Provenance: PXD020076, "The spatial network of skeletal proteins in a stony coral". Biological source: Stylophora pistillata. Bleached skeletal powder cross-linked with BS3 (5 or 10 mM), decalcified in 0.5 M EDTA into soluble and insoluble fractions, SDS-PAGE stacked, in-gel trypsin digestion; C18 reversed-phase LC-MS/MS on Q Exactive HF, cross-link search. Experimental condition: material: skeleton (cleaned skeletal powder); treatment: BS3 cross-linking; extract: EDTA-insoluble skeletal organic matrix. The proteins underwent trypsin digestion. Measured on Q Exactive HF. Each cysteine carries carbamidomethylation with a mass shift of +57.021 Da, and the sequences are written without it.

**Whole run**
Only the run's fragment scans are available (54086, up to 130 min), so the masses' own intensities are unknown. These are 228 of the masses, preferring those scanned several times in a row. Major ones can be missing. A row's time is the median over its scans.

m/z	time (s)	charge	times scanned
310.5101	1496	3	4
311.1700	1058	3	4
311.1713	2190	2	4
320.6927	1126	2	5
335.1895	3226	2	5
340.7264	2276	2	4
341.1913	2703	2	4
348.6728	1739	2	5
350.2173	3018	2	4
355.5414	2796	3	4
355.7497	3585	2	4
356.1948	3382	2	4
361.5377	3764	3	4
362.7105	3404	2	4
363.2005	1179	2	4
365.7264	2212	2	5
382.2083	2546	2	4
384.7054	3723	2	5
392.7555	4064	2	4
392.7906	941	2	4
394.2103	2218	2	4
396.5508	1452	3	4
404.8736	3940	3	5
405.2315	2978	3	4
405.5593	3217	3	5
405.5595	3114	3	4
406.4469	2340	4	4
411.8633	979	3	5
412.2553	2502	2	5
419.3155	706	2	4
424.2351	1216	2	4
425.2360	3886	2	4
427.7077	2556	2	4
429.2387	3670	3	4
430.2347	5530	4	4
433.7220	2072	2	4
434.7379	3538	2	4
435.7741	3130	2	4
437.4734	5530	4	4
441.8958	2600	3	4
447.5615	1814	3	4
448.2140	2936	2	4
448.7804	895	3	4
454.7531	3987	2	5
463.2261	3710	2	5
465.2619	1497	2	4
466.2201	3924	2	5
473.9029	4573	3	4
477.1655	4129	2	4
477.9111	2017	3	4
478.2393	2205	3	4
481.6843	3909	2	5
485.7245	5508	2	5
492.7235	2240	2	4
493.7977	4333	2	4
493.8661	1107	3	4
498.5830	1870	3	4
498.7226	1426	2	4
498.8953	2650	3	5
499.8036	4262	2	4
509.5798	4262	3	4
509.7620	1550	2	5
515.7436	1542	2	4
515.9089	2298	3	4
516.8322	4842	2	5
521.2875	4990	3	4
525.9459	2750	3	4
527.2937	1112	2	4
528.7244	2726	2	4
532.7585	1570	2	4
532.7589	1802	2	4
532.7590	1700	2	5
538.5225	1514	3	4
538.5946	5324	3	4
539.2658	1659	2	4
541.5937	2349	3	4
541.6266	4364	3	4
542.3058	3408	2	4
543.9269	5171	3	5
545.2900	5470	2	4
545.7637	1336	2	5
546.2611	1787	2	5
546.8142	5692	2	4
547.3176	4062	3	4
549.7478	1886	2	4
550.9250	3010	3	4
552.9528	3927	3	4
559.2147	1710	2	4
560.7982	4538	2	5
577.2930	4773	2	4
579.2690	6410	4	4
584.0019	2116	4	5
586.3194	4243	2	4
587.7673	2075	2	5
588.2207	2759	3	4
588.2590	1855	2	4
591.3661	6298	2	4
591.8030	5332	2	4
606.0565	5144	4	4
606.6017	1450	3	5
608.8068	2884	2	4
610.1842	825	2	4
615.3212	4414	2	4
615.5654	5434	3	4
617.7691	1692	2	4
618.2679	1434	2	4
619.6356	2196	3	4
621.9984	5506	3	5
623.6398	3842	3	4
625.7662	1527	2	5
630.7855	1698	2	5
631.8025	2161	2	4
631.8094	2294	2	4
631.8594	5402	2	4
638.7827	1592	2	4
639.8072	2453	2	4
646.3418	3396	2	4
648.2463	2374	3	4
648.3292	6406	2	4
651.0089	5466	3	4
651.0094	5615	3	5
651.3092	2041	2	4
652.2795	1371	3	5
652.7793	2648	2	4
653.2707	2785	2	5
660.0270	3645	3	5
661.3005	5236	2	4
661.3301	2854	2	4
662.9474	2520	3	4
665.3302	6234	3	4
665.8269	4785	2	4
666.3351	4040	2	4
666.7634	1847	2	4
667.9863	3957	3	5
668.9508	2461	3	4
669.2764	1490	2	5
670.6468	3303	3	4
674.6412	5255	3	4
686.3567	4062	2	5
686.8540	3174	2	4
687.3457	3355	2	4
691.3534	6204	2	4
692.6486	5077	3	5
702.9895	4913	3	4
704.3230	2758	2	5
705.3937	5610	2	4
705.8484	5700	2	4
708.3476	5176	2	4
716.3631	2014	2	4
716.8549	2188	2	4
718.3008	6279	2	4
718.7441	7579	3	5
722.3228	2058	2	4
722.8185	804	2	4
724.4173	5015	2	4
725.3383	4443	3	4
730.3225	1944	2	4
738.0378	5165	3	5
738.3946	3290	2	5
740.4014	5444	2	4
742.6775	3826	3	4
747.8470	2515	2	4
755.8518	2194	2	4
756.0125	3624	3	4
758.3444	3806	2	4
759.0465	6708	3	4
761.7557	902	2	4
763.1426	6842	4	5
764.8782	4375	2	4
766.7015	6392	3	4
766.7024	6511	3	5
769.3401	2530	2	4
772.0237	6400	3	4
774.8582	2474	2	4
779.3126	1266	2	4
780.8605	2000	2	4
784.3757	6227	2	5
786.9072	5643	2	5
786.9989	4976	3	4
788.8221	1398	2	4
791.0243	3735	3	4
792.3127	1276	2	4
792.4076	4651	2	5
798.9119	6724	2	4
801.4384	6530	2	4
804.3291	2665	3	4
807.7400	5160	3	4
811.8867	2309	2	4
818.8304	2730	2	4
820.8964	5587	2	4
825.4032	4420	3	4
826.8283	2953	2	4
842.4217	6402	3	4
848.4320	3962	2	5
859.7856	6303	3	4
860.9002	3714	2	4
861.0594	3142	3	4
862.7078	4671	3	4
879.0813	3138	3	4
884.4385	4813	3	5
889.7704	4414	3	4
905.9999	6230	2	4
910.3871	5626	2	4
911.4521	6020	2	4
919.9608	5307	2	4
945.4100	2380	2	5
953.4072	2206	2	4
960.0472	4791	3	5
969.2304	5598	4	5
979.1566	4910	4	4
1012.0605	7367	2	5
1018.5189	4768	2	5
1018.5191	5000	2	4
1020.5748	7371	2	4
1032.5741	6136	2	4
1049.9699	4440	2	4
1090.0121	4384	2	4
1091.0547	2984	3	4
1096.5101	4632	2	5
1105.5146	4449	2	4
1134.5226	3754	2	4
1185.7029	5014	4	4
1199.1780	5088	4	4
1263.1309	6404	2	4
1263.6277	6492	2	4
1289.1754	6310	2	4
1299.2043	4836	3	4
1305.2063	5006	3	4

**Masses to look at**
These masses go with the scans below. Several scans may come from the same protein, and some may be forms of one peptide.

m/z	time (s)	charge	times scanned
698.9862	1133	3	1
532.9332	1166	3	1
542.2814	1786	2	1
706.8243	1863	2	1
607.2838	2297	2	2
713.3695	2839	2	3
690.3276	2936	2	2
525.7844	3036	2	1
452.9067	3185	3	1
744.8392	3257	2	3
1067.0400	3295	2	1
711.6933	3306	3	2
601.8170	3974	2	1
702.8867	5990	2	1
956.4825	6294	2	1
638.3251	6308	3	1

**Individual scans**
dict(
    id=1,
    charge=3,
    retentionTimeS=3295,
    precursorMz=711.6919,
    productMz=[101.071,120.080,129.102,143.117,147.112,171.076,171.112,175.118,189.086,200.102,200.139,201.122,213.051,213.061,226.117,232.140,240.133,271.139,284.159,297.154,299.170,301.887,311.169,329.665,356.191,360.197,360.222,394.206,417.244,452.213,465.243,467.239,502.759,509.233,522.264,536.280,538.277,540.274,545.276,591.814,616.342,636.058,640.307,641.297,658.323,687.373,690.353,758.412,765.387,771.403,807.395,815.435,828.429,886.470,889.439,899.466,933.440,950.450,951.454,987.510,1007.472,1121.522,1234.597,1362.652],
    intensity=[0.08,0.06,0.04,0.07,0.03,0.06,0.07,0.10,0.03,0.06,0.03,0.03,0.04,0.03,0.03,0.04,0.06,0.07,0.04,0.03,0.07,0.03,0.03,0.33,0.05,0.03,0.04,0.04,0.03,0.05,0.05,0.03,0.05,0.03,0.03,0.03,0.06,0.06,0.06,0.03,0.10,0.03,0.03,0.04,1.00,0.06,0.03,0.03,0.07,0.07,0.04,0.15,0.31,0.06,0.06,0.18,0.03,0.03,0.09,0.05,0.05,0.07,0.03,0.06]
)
Sequence: GLQGP[Oxidation]P[Oxidation]GPAGSP[Oxidation]GLAGLP[Oxidation]GQQGR
Chance of being right: 45%
Could also be: GLQGPP[Oxidation]GP[Oxidation]AGSP[Oxidation]GLAGLP[Oxidation]GQQGR (25%); something unlisted (30%)
Interpreted peaks (first sequence):
m/z 101.071: imm Q
m/z 143.117: a2
m/z 171.076: int GP[Oxidation]
m/z 171.112: b2
m/z 175.118: y1
m/z 226.117: int GPA
m/z 232.140: y2
m/z 284.159: int P[Oxidation]GL
m/z 299.170: b3
m/z 329.665: y6 2+
m/z 356.191: b4
m/z 360.197: y3
m/z 452.213: b5-NH3
m/z 509.233: int P[Oxidation]P[Oxidation]GPAG
m/z 545.276: y5
m/z 591.814: y12 2+
m/z 641.297: y6-NH3
m/z 658.323: y6
m/z 690.353: y15-H2O 2+
m/z 771.403: y7
m/z 807.395: b9
m/z 828.429: y8
m/z 889.439: y19 2+
m/z 899.466: y9
m/z 933.440: b11-H2O
m/z 951.454: b11
m/z 1121.522: b13
m/z 1234.597: b14
m/z 1362.652: b16

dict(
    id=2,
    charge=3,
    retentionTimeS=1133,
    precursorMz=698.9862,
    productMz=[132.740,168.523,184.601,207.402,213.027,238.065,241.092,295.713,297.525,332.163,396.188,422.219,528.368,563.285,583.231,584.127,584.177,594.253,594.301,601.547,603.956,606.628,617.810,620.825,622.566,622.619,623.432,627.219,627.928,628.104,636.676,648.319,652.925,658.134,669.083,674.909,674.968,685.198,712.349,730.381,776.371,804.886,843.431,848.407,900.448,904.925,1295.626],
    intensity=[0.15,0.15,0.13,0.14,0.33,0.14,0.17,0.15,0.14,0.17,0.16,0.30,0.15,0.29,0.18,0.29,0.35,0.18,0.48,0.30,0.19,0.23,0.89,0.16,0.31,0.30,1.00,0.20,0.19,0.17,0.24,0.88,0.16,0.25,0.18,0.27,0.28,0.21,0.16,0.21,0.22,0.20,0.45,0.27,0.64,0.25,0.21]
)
Sequence: GDGGP[Oxidation]SGGAGAP[Oxidation]GPQGP[Oxidation]P[Oxidation]GSKGP[Oxidation]R
Chance of being right: 40%
Could also be: something unlisted (60%)
Interpreted peaks:
m/z 396.188: int P[Oxidation]GPQ
m/z 422.219: y8 2+
m/z 563.285: y11 2+
m/z 648.319: y13 2+
m/z 712.349: y15 2+
m/z 730.381: y7
m/z 776.371: y17 2+
m/z 804.886: y18 2+
m/z 843.431: y8
m/z 848.407: y19 2+
m/z 900.448: y9
m/z 904.925: y20 2+
m/z 1295.626: y13

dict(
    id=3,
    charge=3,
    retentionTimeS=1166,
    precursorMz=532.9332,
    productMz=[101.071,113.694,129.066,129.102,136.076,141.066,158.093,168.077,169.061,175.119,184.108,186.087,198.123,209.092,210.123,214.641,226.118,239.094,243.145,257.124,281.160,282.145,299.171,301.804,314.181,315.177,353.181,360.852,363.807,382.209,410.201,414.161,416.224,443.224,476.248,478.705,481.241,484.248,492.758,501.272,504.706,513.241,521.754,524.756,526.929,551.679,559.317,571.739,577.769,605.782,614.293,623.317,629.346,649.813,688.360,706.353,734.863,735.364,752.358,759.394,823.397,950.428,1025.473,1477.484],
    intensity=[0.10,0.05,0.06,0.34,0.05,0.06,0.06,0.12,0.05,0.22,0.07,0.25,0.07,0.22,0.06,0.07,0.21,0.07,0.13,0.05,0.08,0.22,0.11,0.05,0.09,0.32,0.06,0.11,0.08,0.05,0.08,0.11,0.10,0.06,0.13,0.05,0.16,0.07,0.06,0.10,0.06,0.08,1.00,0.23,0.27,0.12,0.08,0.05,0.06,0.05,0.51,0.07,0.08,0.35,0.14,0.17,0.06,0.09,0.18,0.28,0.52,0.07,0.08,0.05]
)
Sequence: QGLAGQP[Oxidation]GQDGRP[Oxidation]GAR
Chance of being right: 70%
Could also be: something unlisted (30%)
Interpreted peaks:
m/z 101.071: a1
m/z 129.066: int AG
m/z 158.093: a2
m/z 168.077: b2-H2O
m/z 169.061: b2-NH3
m/z 175.119: y1
m/z 186.087: b2
m/z 257.124: int AGQ
m/z 281.160: b3-H2O
m/z 282.145: b3-NH3
m/z 299.171: b3
m/z 315.177: y6 2+
m/z 353.181: b4-NH3
m/z 410.201: b5-NH3
m/z 414.161: int P[Oxidation]GQD
m/z 416.224: y4
m/z 513.241: y10-NH3 2+
m/z 521.754: y10 2+
m/z 526.929: p-H2O 3+
m/z 605.782: y12-NH3 2+
m/z 614.293: y12 2+
m/z 629.346: y6
m/z 649.813: y13 2+
m/z 706.353: y14 2+
m/z 734.863: y15 2+
m/z 735.364: y15 2+ M+1
m/z 950.428: b10-H2O

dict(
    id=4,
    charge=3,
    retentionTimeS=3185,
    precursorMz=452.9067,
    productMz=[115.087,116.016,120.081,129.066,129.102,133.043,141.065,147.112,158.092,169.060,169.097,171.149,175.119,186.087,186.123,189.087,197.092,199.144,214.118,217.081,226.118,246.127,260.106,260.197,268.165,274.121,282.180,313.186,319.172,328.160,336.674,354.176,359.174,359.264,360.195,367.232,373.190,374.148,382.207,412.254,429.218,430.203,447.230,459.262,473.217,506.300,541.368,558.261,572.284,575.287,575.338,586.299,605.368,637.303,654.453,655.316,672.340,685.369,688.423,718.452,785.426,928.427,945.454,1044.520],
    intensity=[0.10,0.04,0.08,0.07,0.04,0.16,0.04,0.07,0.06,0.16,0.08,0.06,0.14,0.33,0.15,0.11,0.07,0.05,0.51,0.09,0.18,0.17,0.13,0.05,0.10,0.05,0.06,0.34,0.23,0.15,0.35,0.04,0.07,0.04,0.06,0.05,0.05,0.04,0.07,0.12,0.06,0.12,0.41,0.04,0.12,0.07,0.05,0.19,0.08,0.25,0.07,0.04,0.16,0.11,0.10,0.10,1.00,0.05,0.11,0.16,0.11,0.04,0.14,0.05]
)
Sequence: VNVVCLPQQGSR
Chance of being right: 75%
Could also be: something unlisted (25%)
Interpreted peaks:
m/z 133.043: imm C(cam)
m/z 158.092: y1-NH3
m/z 171.149: int VV-CO
m/z 175.119: y1
m/z 186.087: int QG
m/z 186.123: a2
m/z 197.092: b2-NH3
m/z 199.144: int VV
m/z 214.118: b2
m/z 226.118: int PQ
m/z 246.127: int CL-CO
m/z 260.106: int VC
m/z 274.121: int CL
m/z 313.186: b3
m/z 319.172: y3
m/z 328.160: y6-NH3 2+
m/z 336.674: y6 2+
m/z 354.176: int PQQ
m/z 359.174: int VVC
m/z 373.190: int VCL
m/z 412.254: b4
m/z 429.218: y4-H2O
m/z 430.203: y4-NH3
m/z 447.230: y4
m/z 473.217: int NVVC
m/z 558.261: y5-NH3
m/z 572.284: b5
m/z 575.287: y5
m/z 655.316: y6-NH3
m/z 672.340: y6
m/z 685.369: b6
m/z 785.426: y7
m/z 928.427: y8-NH3
m/z 945.454: y8
m/z 1044.520: y9

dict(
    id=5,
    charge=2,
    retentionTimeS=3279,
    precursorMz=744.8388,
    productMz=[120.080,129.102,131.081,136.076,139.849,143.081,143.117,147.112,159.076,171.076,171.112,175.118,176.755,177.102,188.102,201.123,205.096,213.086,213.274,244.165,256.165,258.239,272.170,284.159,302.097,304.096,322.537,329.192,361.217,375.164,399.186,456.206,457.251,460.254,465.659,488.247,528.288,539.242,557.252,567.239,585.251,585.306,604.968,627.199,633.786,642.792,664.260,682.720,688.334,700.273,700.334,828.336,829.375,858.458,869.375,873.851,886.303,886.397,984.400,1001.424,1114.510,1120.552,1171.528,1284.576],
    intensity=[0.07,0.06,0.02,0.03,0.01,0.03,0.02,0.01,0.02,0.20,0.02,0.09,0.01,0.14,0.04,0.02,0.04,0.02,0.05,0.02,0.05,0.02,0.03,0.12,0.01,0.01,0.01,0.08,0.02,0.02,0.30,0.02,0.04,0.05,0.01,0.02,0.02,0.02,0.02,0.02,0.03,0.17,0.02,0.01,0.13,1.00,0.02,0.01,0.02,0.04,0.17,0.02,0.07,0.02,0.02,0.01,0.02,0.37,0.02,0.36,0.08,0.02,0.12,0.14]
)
Sequence: GFP[Oxidation]GLDGEDGAQGPR
Chance of being right: 90%
Interpreted peaks:
m/z 120.080: imm F
m/z 143.081: int P[Oxidation]G-CO
m/z 143.117: int GL-CO
m/z 171.076: int P[Oxidation]G
m/z 171.112: int GL
m/z 175.118: y1
m/z 177.102: a2
m/z 205.096: b2
m/z 272.170: y2
m/z 284.159: int P[Oxidation]GL
m/z 302.097: int DGE
m/z 329.192: y3
m/z 375.164: b4
m/z 399.186: int P[Oxidation]GLD
m/z 456.206: int P[Oxidation]GLDG
m/z 457.251: y4
m/z 460.254: a5
m/z 488.247: b5
m/z 528.288: y5
m/z 585.251: int P[Oxidation]GLDGE
m/z 585.306: y6
m/z 633.786: y13-H2O 2+
m/z 642.792: y13 2+
m/z 700.334: y7
m/z 829.375: y8
m/z 869.375: y9-NH3
m/z 886.397: y9
m/z 984.400: y10-NH3
m/z 1001.424: y10
m/z 1114.510: y11
m/z 1171.528: y12
m/z 1284.576: y13

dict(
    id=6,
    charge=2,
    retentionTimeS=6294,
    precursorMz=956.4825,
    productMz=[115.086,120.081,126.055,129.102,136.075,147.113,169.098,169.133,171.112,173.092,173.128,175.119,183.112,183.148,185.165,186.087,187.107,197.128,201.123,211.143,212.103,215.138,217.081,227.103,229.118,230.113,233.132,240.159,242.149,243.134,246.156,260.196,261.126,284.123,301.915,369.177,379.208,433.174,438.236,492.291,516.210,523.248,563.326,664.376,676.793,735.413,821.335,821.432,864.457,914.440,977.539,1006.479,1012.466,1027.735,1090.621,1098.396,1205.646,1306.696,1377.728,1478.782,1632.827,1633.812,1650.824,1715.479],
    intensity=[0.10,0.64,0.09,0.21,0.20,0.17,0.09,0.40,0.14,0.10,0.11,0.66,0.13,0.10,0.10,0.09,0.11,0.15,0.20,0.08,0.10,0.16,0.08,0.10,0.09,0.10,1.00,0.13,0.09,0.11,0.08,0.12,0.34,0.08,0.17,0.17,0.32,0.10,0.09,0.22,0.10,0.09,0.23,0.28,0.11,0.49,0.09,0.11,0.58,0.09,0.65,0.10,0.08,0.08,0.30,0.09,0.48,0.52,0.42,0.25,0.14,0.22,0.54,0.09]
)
Sequence: M[Oxidation]LDGTATDLLEATALGFR picked at isotope +1
Chance of being right: 99%
Interpreted peaks:
m/z 120.081: imm F
m/z 171.112: int LG
m/z 173.092: int TA
m/z 175.119: y1
m/z 197.128: b2-CH4SO
m/z 201.123: int LD-CO
m/z 212.103: int GTA-H2O
m/z 215.138: int LE-CO
m/z 217.081: int TD
m/z 229.118: int LD
m/z 230.113: int GTA
m/z 233.132: a2
m/z 242.149: int ALG
m/z 243.134: int LE
m/z 261.126: b2
m/z 369.177: b4-CH4SO
m/z 379.208: y3
m/z 433.174: b4
m/z 492.291: y4
m/z 516.210: b5-H2O
m/z 563.326: y5
m/z 664.376: y6
m/z 735.413: y7
m/z 821.335: b8
m/z 864.457: y8
m/z 977.539: y9
m/z 1090.621: y10
m/z 1205.646: y11
m/z 1306.696: y12
m/z 1377.728: y13
m/z 1478.782: y14
m/z 1632.827: y16-H2O
m/z 1633.812: y16-NH3
m/z 1650.824: y16

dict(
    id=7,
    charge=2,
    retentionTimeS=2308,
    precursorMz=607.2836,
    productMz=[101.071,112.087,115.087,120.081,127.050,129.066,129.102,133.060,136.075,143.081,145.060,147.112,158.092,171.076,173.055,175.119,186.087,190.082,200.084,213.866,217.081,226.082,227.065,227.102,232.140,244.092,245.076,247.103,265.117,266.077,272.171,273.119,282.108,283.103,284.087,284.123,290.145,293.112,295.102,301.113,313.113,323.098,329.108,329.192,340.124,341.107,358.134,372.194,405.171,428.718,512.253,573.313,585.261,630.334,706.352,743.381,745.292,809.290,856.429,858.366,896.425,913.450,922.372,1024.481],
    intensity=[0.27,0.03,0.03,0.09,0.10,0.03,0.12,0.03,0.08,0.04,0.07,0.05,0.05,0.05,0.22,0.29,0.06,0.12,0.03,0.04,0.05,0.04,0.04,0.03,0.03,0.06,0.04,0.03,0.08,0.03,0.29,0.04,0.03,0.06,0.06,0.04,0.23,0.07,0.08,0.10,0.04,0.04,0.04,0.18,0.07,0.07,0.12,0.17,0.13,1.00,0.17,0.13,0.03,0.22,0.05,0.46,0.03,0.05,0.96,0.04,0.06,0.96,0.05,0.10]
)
Sequence: GDQGP[Oxidation]P[Oxidation]GPFGPR
Chance of being right: 90%
Interpreted peaks:
m/z 101.071: imm Q
m/z 112.087: imm R-NH3
m/z 120.081: imm F
m/z 143.081: int GP[Oxidation]-CO
m/z 145.060: a2
m/z 158.092: y1-NH3
m/z 171.076: int GP[Oxidation]
m/z 173.055: b2
m/z 175.119: y1
m/z 186.087: int QG
m/z 227.102: int P[Oxidation]P[Oxidation]
m/z 244.092: int DQ
m/z 272.171: y2
m/z 273.119: a3
m/z 283.103: b3-H2O
m/z 284.087: b3-NH3
m/z 284.123: int GP[Oxidation]P[Oxidation]
m/z 301.113: b3
m/z 329.192: y3
m/z 340.124: b4-H2O
m/z 341.107: b4-NH3
m/z 358.134: b4
m/z 372.194: y7 2+
m/z 428.718: y8 2+
m/z 573.313: y5
m/z 585.261: int P[Oxidation]P[Oxidation]GPFG
m/z 630.334: y6
m/z 743.381: y7
m/z 856.429: y8
m/z 896.425: y9-NH3
m/z 913.450: y9
m/z 1024.481: y10-NH3

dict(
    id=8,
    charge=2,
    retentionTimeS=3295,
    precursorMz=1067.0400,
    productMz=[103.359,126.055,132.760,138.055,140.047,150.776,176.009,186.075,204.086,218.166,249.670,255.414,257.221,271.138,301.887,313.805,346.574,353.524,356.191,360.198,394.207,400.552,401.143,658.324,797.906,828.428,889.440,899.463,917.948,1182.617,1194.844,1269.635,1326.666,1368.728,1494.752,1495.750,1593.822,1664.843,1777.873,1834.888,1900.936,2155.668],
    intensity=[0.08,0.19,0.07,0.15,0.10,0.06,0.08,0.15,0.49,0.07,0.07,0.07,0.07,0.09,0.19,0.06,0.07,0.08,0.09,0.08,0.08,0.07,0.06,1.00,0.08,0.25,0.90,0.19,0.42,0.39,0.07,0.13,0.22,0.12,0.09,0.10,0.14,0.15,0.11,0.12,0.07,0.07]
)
Sequence: GLQGP[Oxidation]P[Oxidation]GPAGSP[Oxidation]GLAGLP[Oxidation]GQQGR
Chance of being right: 75%
Could also be: something unlisted (25%)
Interpreted peaks:
m/z 356.191: b4
m/z 360.198: y3
m/z 658.324: y6
m/z 828.428: y8
m/z 889.440: y19 2+
m/z 899.463: y9
m/z 917.948: y20 2+
m/z 1182.617: y12
m/z 1269.635: y13
m/z 1326.666: y14
m/z 1494.752: y16
m/z 1495.750: y16 M+1
m/z 1664.843: y18
m/z 1777.873: y19
m/z 1834.888: y20

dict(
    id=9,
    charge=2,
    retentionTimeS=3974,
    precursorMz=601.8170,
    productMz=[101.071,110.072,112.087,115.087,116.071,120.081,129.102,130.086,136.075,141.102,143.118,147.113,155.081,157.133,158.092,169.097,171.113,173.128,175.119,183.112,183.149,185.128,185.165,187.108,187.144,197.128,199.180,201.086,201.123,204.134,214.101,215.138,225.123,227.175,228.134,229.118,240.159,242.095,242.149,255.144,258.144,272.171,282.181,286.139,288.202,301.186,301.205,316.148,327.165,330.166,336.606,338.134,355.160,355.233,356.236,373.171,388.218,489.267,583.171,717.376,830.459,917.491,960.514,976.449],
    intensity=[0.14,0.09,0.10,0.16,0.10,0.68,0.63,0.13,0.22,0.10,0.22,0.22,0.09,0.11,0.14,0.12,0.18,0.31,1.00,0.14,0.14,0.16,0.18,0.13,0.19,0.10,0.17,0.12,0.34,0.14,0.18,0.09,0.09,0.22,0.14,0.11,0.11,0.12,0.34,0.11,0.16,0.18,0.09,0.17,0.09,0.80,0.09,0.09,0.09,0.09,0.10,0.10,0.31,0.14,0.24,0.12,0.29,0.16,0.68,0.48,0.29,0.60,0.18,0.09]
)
Sequence: GDISIDLTSPGK
Chance of being right: 99%
Interpreted peaks:
m/z 129.102: y1-H2O
m/z 130.086: y1-NH3
m/z 147.113: y1
m/z 187.108: y2-NH3
m/z 204.134: y2
m/z 258.144: a3
m/z 286.139: b3
m/z 301.186: y3
m/z 316.148: int DIS
m/z 330.166: int DLT
m/z 355.160: b4-H2O
m/z 373.171: b4
m/z 388.218: y4
m/z 489.267: y5
m/z 717.376: y7
m/z 830.459: y8
m/z 917.491: y9

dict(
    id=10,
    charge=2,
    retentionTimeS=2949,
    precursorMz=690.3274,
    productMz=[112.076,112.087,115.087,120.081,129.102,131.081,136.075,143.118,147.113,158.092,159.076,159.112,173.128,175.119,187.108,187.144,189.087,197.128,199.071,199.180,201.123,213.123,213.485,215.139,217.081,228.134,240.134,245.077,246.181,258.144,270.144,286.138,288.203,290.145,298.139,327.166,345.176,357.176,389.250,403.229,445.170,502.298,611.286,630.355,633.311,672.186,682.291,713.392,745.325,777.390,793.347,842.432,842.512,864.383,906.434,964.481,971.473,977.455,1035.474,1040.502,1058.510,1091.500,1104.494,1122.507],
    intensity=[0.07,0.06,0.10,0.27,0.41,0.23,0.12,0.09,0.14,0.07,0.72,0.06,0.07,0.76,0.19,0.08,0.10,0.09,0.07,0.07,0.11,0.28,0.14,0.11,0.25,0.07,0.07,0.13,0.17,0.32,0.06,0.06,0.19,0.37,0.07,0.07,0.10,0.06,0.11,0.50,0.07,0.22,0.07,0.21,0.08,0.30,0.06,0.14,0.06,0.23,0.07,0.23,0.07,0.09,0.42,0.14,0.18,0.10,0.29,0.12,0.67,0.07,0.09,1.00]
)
Sequence: SAVSEEM[Oxidation]QVLDR
Chance of being right: 99%
Interpreted peaks:
m/z 112.087: imm R-NH3
m/z 131.081: a2
m/z 158.092: y1-NH3
m/z 159.076: b2
m/z 159.112: int VS-CO
m/z 175.119: y1
m/z 187.108: int VS
m/z 189.087: int SE-CO
m/z 199.071: int SE-H2O
m/z 217.081: int SE
m/z 228.134: int QV
m/z 240.134: b3-H2O
m/z 258.144: b3
m/z 290.145: y2
m/z 327.166: b4-H2O
m/z 345.176: b4
m/z 403.229: y3
m/z 502.298: y4
m/z 611.286: y10 2+
m/z 630.355: y5
m/z 713.392: y6-CH4SO
m/z 777.390: y6
m/z 842.432: y7-CH4SO
m/z 906.434: y7
m/z 971.473: y8-CH4SO
m/z 1035.474: y8
m/z 1058.510: y9-CH4SO
m/z 1104.494: y9-H2O
m/z 1122.507: y9

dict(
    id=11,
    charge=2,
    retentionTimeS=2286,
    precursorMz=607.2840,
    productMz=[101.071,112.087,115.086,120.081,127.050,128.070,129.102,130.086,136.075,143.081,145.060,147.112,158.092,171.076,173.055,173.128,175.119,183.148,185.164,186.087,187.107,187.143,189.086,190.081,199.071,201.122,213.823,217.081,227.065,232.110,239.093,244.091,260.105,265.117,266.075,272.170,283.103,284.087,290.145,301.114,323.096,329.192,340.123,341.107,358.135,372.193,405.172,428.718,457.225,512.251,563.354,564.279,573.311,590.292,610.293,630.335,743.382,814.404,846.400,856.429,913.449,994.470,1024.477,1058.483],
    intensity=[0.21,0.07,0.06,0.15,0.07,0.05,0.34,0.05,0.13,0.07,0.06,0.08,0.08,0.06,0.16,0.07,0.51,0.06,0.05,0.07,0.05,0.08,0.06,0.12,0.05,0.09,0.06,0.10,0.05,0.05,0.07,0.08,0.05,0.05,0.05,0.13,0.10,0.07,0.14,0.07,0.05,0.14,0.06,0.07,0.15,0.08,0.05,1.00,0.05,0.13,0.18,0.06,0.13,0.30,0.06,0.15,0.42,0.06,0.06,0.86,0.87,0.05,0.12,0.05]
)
Same precursor as scan 7 and at about the same time. The peaks in common include scan 7's y3, y5, y6, y7, y7 2+, y8, y8 2+ and y9.
Sequence: GDQGP[Oxidation]P[Oxidation]GPFGPR
Chance of being right: 90%
Interpreted peaks:
m/z 101.071: imm Q
m/z 112.087: imm R-NH3
m/z 120.081: imm F
m/z 143.081: int GP[Oxidation]-CO
m/z 145.060: a2
m/z 158.092: y1-NH3
m/z 171.076: int GP[Oxidation]
m/z 173.055: b2
m/z 175.119: y1
m/z 186.087: int QG
m/z 244.091: int DQ
m/z 272.170: y2
m/z 283.103: b3-H2O
m/z 284.087: b3-NH3
m/z 301.114: b3
m/z 329.192: y3
m/z 340.123: b4-H2O
m/z 341.107: b4-NH3
m/z 358.135: b4
m/z 372.193: y7 2+
m/z 428.718: y8 2+
m/z 457.225: y9 2+
m/z 573.311: y5
m/z 630.335: y6
m/z 743.382: y7
m/z 856.429: y8
m/z 913.449: y9
m/z 1024.477: y10-NH3

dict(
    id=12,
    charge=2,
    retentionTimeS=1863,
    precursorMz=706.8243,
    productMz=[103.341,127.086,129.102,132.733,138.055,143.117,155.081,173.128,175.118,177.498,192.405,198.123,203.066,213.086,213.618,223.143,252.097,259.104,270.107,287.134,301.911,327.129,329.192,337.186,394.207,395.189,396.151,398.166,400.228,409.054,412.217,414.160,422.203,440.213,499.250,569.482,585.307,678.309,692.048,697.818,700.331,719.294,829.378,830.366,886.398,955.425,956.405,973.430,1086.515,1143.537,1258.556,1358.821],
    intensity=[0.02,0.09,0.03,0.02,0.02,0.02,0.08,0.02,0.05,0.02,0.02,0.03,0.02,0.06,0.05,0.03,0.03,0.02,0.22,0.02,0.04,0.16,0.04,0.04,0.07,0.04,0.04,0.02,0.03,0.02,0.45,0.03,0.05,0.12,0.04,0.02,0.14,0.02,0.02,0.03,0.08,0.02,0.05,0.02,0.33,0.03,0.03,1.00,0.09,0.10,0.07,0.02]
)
Sequence: GPDGISGEDGQAGPR
Chance of being right: 99%
Interpreted peaks:
m/z 127.086: a2
m/z 155.081: b2
m/z 175.118: y1
m/z 213.086: int PD
m/z 252.097: b3-H2O
m/z 270.107: b3
m/z 327.129: b4
m/z 329.192: y3
m/z 400.228: y4
m/z 412.217: a5
m/z 422.203: b5-H2O
m/z 440.213: b5
m/z 585.307: y6
m/z 678.309: y14 2+
m/z 697.818: p-H2O 2+
m/z 700.331: y7
m/z 829.378: y8
m/z 886.398: y9
m/z 955.425: y10-H2O
m/z 956.405: y10-NH3
m/z 973.430: y10
m/z 1086.515: y11
m/z 1143.537: y12
m/z 1258.556: y13

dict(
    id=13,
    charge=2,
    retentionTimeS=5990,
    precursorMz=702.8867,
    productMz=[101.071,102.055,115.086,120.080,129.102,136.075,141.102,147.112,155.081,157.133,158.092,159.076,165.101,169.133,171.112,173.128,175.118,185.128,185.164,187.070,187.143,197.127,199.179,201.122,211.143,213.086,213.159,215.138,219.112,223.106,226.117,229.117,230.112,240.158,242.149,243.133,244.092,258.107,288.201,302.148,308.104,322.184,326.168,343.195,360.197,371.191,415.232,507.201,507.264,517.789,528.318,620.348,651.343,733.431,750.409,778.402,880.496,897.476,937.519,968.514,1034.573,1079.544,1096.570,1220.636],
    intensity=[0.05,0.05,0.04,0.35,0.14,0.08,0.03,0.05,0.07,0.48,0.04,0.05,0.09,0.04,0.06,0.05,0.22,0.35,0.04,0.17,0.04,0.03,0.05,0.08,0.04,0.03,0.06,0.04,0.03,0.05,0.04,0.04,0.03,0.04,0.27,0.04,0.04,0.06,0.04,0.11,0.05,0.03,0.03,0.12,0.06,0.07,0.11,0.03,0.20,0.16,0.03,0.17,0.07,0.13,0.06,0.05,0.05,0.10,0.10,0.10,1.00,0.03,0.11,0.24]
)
Sequence: AIGEPGFLIFANR
Chance of being right: 99%
Interpreted peaks:
m/z 102.055: imm E
m/z 120.080: imm F
m/z 155.081: int PG
m/z 157.133: a2
m/z 158.092: y1-NH3
m/z 159.076: int GE-CO
m/z 171.112: int IG
m/z 175.118: y1
m/z 185.128: b2
m/z 187.070: int GE
m/z 219.112: int FA
m/z 242.149: b3
m/z 302.148: int PGF
m/z 343.195: a4
m/z 360.197: y3
m/z 371.191: b4
m/z 415.232: int PGFL
m/z 507.264: y4
m/z 517.789: y9 2+
m/z 528.318: int PGFLI
m/z 620.348: y5
m/z 733.431: y6
m/z 880.496: y7
m/z 937.519: y8
m/z 1034.573: y9
m/z 1220.636: y11

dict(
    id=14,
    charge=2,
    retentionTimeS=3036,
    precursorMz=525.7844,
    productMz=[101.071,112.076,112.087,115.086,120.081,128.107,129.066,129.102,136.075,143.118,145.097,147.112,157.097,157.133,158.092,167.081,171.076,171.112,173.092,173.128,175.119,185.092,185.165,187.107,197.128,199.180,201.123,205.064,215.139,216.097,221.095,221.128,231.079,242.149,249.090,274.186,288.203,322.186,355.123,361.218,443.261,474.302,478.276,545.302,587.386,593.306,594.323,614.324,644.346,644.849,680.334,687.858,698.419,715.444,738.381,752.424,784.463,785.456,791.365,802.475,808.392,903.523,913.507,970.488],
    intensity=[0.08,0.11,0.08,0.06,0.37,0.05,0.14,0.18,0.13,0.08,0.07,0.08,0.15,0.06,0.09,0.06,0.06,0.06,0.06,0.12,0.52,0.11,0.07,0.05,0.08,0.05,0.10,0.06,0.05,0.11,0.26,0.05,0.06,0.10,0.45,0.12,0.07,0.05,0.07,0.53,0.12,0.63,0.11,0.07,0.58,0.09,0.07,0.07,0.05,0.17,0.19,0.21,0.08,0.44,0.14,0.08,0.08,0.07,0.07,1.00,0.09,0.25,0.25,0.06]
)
Sequence: M[Oxidation]TSQLLSVR
Chance of being right: 99%
Interpreted peaks:
m/z 101.071: imm Q
m/z 112.087: imm R-NH3
m/z 158.092: y1-NH3
m/z 173.128: int LS-CO
m/z 175.119: y1
m/z 185.092: b2-CH4SO
m/z 187.107: int SV
m/z 201.123: int LS
m/z 216.097: int SQ
m/z 221.095: a2
m/z 231.079: b2-H2O
m/z 242.149: int QL
m/z 249.090: b2
m/z 274.186: y2
m/z 361.218: y3
m/z 443.261: y8-H2O 2+
m/z 474.302: y4
m/z 587.386: y5
m/z 698.419: y6-NH3
m/z 715.444: y6
m/z 784.463: y7-H2O
m/z 785.456: y7-NH3
m/z 802.475: y7
m/z 903.523: y8

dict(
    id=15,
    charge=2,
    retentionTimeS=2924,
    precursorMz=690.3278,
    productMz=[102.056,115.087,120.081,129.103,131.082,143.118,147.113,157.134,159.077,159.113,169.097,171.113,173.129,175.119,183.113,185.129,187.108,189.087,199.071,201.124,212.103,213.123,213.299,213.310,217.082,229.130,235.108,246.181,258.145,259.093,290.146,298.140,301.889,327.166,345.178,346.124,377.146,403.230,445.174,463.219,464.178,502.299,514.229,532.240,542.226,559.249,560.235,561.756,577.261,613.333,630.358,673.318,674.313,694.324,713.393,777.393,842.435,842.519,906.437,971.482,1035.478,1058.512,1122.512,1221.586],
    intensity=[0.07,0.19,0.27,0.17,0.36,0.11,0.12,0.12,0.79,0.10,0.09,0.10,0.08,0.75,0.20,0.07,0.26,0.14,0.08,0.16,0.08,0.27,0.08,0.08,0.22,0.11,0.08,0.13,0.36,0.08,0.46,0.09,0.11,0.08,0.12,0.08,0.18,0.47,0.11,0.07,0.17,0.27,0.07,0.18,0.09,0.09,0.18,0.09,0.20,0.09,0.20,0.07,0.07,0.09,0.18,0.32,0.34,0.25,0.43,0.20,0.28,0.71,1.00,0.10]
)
Same precursor as scan 10 and at about the same time. Shared peaks include that scan's y2, y3, y4, y5, y6, y7, y8 and y9.
Sequence: SAVSEEM[Oxidation]QVLDR
Chance of being right: 99%
Interpreted peaks:
m/z 102.056: imm E
m/z 131.082: a2
m/z 143.118: int AV-CO
m/z 159.077: b2
m/z 159.113: int VS-CO
m/z 169.097: int VS-H2O
m/z 171.113: int AV
m/z 175.119: y1
m/z 187.108: int VS
m/z 189.087: int SE-CO
m/z 199.071: int SE-H2O
m/z 217.082: int SE
m/z 258.145: b3
m/z 259.093: int EE
m/z 290.146: y2
m/z 327.166: b4-H2O
m/z 345.178: b4
m/z 346.124: int SEE
m/z 403.230: y3
m/z 502.299: y4
m/z 561.756: y9 2+
m/z 613.333: y5-NH3
m/z 630.358: y5
m/z 713.393: y6-CH4SO
m/z 777.393: y6
m/z 842.435: y7-CH4SO
m/z 906.437: y7
m/z 971.482: y8-CH4SO
m/z 1035.478: y8
m/z 1058.512: y9-CH4SO
m/z 1122.512: y9
m/z 1221.586: y10

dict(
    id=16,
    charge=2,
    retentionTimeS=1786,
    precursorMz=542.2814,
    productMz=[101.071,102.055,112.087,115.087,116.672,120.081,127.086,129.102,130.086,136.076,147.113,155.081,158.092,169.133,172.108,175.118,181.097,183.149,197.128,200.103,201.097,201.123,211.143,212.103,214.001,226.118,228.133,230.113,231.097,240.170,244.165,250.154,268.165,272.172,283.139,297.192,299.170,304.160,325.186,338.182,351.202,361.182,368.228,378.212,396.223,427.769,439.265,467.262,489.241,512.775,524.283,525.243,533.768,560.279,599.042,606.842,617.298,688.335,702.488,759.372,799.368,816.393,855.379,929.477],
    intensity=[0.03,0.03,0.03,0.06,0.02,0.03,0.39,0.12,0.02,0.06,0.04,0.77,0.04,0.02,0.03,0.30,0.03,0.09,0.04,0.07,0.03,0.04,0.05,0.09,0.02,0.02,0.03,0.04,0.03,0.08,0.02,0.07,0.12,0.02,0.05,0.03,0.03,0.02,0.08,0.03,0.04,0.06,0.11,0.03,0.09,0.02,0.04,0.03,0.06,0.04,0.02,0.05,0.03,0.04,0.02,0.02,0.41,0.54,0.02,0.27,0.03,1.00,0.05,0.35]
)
Sequence: PLGQAGAQGER
Chance of being right: 99%
Interpreted peaks:
m/z 101.071: imm Q
m/z 102.055: imm E
m/z 112.087: imm R-NH3
m/z 158.092: y1-NH3
m/z 172.108: int QA-CO
m/z 175.118: y1
m/z 183.149: a2
m/z 200.103: int QA
m/z 211.143: b2
m/z 240.170: a3
m/z 250.154: b3-H2O
m/z 268.165: b3
m/z 299.170: int LGQ
m/z 304.160: y2
m/z 361.182: y3
m/z 368.228: a4
m/z 378.212: b4-H2O
m/z 396.223: b4
m/z 439.265: a5
m/z 467.262: b5
m/z 489.241: y4
m/z 524.283: b6
m/z 533.768: p-NH3 2+
m/z 560.279: y5
m/z 617.298: y6
m/z 688.335: y7
m/z 799.368: y8-NH3
m/z 816.393: y8

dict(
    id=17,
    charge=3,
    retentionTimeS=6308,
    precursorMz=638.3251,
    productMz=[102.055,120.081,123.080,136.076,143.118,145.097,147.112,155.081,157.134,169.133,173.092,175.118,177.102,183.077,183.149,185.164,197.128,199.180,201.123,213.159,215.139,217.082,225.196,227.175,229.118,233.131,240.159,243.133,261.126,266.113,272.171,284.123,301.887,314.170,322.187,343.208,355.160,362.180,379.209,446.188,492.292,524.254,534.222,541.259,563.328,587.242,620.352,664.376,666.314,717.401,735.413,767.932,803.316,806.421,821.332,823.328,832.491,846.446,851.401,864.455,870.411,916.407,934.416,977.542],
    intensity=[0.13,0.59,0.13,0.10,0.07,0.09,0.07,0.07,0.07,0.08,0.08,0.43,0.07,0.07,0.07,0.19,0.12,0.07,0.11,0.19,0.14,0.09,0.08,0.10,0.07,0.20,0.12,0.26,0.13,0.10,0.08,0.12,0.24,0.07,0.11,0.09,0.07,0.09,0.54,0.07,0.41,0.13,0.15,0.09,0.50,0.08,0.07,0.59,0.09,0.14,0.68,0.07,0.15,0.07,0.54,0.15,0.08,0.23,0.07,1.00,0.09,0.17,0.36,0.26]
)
Sequence: M[Oxidation]LDGTATDLLEATALGFR picked at isotope +2
Chance of being right: 99%
Interpreted peaks:
m/z 102.055: imm E
m/z 120.081: imm F
m/z 145.097: int TA-CO
m/z 155.081: int TA-H2O
m/z 173.092: int TA
m/z 175.118: y1
m/z 197.128: b2-CH4SO
m/z 199.180: int LL-CO
m/z 201.123: int LD-CO
m/z 215.139: int LE-CO
m/z 217.082: int TD
m/z 227.175: int LL
m/z 229.118: int LD
m/z 233.131: a2
m/z 243.133: int LE
m/z 261.126: b2
m/z 314.170: int LEA
m/z 322.187: y2
m/z 362.180: y3-NH3
m/z 379.209: y3
m/z 492.292: y4
m/z 534.222: b5
m/z 541.259: b6-CH4SO
m/z 563.328: y5
m/z 587.242: b6-H2O
m/z 664.376: y6
m/z 717.401: y7-H2O
m/z 735.413: y7
m/z 803.316: b8-H2O
m/z 821.332: b8
m/z 846.446: y8-H2O
m/z 864.455: y8
m/z 916.407: b9-H2O
m/z 934.416: b9
m/z 977.542: y9

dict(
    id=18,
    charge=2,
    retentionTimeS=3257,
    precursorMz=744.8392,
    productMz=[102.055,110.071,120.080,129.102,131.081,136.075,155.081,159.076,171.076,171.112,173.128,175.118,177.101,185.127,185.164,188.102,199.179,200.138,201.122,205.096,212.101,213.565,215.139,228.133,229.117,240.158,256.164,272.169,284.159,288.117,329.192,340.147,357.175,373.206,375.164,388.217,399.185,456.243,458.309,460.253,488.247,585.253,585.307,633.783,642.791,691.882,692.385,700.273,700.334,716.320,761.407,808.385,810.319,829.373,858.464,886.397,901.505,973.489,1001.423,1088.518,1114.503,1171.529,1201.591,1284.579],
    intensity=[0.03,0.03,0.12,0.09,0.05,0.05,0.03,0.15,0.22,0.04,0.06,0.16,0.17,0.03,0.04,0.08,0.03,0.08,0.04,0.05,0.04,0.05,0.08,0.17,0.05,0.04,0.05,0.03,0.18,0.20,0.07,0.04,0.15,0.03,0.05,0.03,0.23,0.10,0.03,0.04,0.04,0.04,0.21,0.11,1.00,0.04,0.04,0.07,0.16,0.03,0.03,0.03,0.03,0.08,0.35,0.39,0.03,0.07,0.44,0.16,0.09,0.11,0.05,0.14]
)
Same precursor as scan 5 and at about the same time. Recurring here: scan 5's y7, y8, y9, y10, y11, y12, y13 and y13 2+.
Sequence: GFP[Oxidation]GLDGEDGAQGPR
Chance of being right: 90%
Interpreted peaks:
m/z 102.055: imm E
m/z 120.080: imm F
m/z 155.081: int GP
m/z 171.076: int P[Oxidation]G
m/z 171.112: int GL
m/z 175.118: y1
m/z 177.101: a2
m/z 201.122: int LD-CO
m/z 205.096: b2
m/z 229.117: int LD
m/z 272.169: y2
m/z 284.159: int P[Oxidation]GL
m/z 329.192: y3
m/z 375.164: b4
m/z 399.185: int P[Oxidation]GLD
m/z 460.253: a5
m/z 488.247: b5
m/z 585.307: y6
m/z 633.783: y13-H2O 2+
m/z 642.791: y13 2+
m/z 700.334: y7
m/z 716.320: y14 2+
m/z 829.373: y8
m/z 886.397: y9
m/z 1001.423: y10
m/z 1114.503: y11
m/z 1171.529: y12
m/z 1284.579: y13

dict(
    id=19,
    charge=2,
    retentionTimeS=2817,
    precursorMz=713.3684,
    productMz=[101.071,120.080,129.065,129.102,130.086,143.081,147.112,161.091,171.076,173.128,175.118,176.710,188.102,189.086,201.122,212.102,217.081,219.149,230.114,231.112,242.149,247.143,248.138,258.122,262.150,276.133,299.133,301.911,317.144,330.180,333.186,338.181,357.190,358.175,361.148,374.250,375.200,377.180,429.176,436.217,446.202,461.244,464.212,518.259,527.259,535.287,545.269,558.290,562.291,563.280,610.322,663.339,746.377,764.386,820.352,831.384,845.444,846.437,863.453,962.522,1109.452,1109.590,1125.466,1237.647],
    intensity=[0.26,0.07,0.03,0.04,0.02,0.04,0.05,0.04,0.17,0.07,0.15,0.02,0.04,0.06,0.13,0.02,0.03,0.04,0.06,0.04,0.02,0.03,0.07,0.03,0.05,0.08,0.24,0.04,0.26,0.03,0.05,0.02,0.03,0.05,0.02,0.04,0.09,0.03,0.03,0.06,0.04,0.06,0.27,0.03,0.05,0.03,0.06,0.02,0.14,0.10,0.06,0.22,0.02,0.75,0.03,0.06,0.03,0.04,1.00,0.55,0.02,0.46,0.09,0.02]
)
Sequence: STQFVVTTTQASR
Chance of being right: 99%
Interpreted peaks:
m/z 101.071: imm Q
m/z 120.080: imm F
m/z 161.091: a2
m/z 171.076: b2-H2O
m/z 173.128: int VT-CO
m/z 175.118: y1
m/z 189.086: b2
m/z 201.122: int VT
m/z 212.102: int TQ-H2O
m/z 219.149: int FV-CO
m/z 230.114: int TQ
m/z 247.143: int FV
m/z 248.138: int QF-CO
m/z 262.150: y2
m/z 276.133: int QF
m/z 299.133: b3-H2O
m/z 317.144: b3
m/z 333.186: y3
m/z 375.200: int QFV
m/z 377.180: int TQF
m/z 436.217: a4
m/z 446.202: b4-H2O
m/z 461.244: y4
m/z 464.212: b4
m/z 535.287: a5
m/z 545.269: b5-H2O
m/z 562.291: y5
m/z 563.280: b5
m/z 610.322: y11-H2O 2+
m/z 663.339: y6
m/z 764.386: y7
m/z 845.444: y8-H2O
m/z 846.437: b8-H2O
m/z 863.453: y8
m/z 962.522: y9
m/z 1109.590: y10
m/z 1237.647: y11

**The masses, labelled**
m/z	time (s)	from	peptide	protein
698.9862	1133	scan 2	GDGGP[Oxidation]SGGAGAP[Oxidation]GPQGP[Oxidation]P[Oxidation]GSKGP[Oxidation]R (only a guess)	col27a1b, if the peptide is right
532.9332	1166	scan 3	QGLAGQP[Oxidation]GQDGRP[Oxidation]GAR (uncertain)	col27a1b, if the peptide is right
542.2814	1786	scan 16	PLGQAGAQGER	Col1a2
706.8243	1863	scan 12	GPDGISGEDGQAGPR	col27a1b
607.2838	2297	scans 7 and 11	GDQGP[Oxidation]P[Oxidation]GPFGPR	col27a1b
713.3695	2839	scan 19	STQFVVTTTQASR	col27a1b
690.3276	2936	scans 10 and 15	SAVSEEM[Oxidation]QVLDR	col27a1b
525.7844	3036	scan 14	M[Oxidation]TSQLLSVR	PC3-like endoprotease variant B (A0A2B4SW23)
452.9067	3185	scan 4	VNVVCLPQQGSR (uncertain)	-
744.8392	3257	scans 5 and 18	GFP[Oxidation]GLDGEDGAQGPR	col27a1b
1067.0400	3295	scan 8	GLQGP[Oxidation]P[Oxidation]GPAGSP[Oxidation]GLAGLP[Oxidation]GQQGR (uncertain)	Col1a2, if the peptide is right
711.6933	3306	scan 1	GLQGP[Oxidation]P[Oxidation]GPAGSP[Oxidation]GLAGLP[Oxidation]GQQGR (only a guess)	Col1a2, if the peptide is right
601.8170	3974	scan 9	GDISIDLTSPGK	PC3-like endoprotease variant B (A0A2B4SW23)
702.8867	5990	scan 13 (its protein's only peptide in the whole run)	AIGEPGFLIFANR	Vldlr (rests on one peptide)
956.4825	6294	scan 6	M[Oxidation]LDGTATDLLEATALGFR picked at isotope +1	PC3-like endoprotease variant B (A0A2B4SW23)
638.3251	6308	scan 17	M[Oxidation]LDGTATDLLEATALGFR picked at isotope +2	PC3-like endoprotease variant B (A0A2B4SW23)

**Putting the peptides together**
- Scans 5, 7, 10, 11, 12, 15, 18 and 19: 5 peptides of Collagen alpha-1(XXVII) chain B (col27a1b, A0A2B4SXQ8). These scans cover residues 198-209, 270-284, 783-797, 983-994 and 1179-1191 of its 1216 residues. Scans 2 and 3 may belong here too.
- Scans 6, 9, 14 and 17: 3 peptides of PC3-like endoprotease variant B (AWC38_SpisGene1692, A0A2B4SW23). These scans cover residues 271-288 and 547-567 of its 702 residues.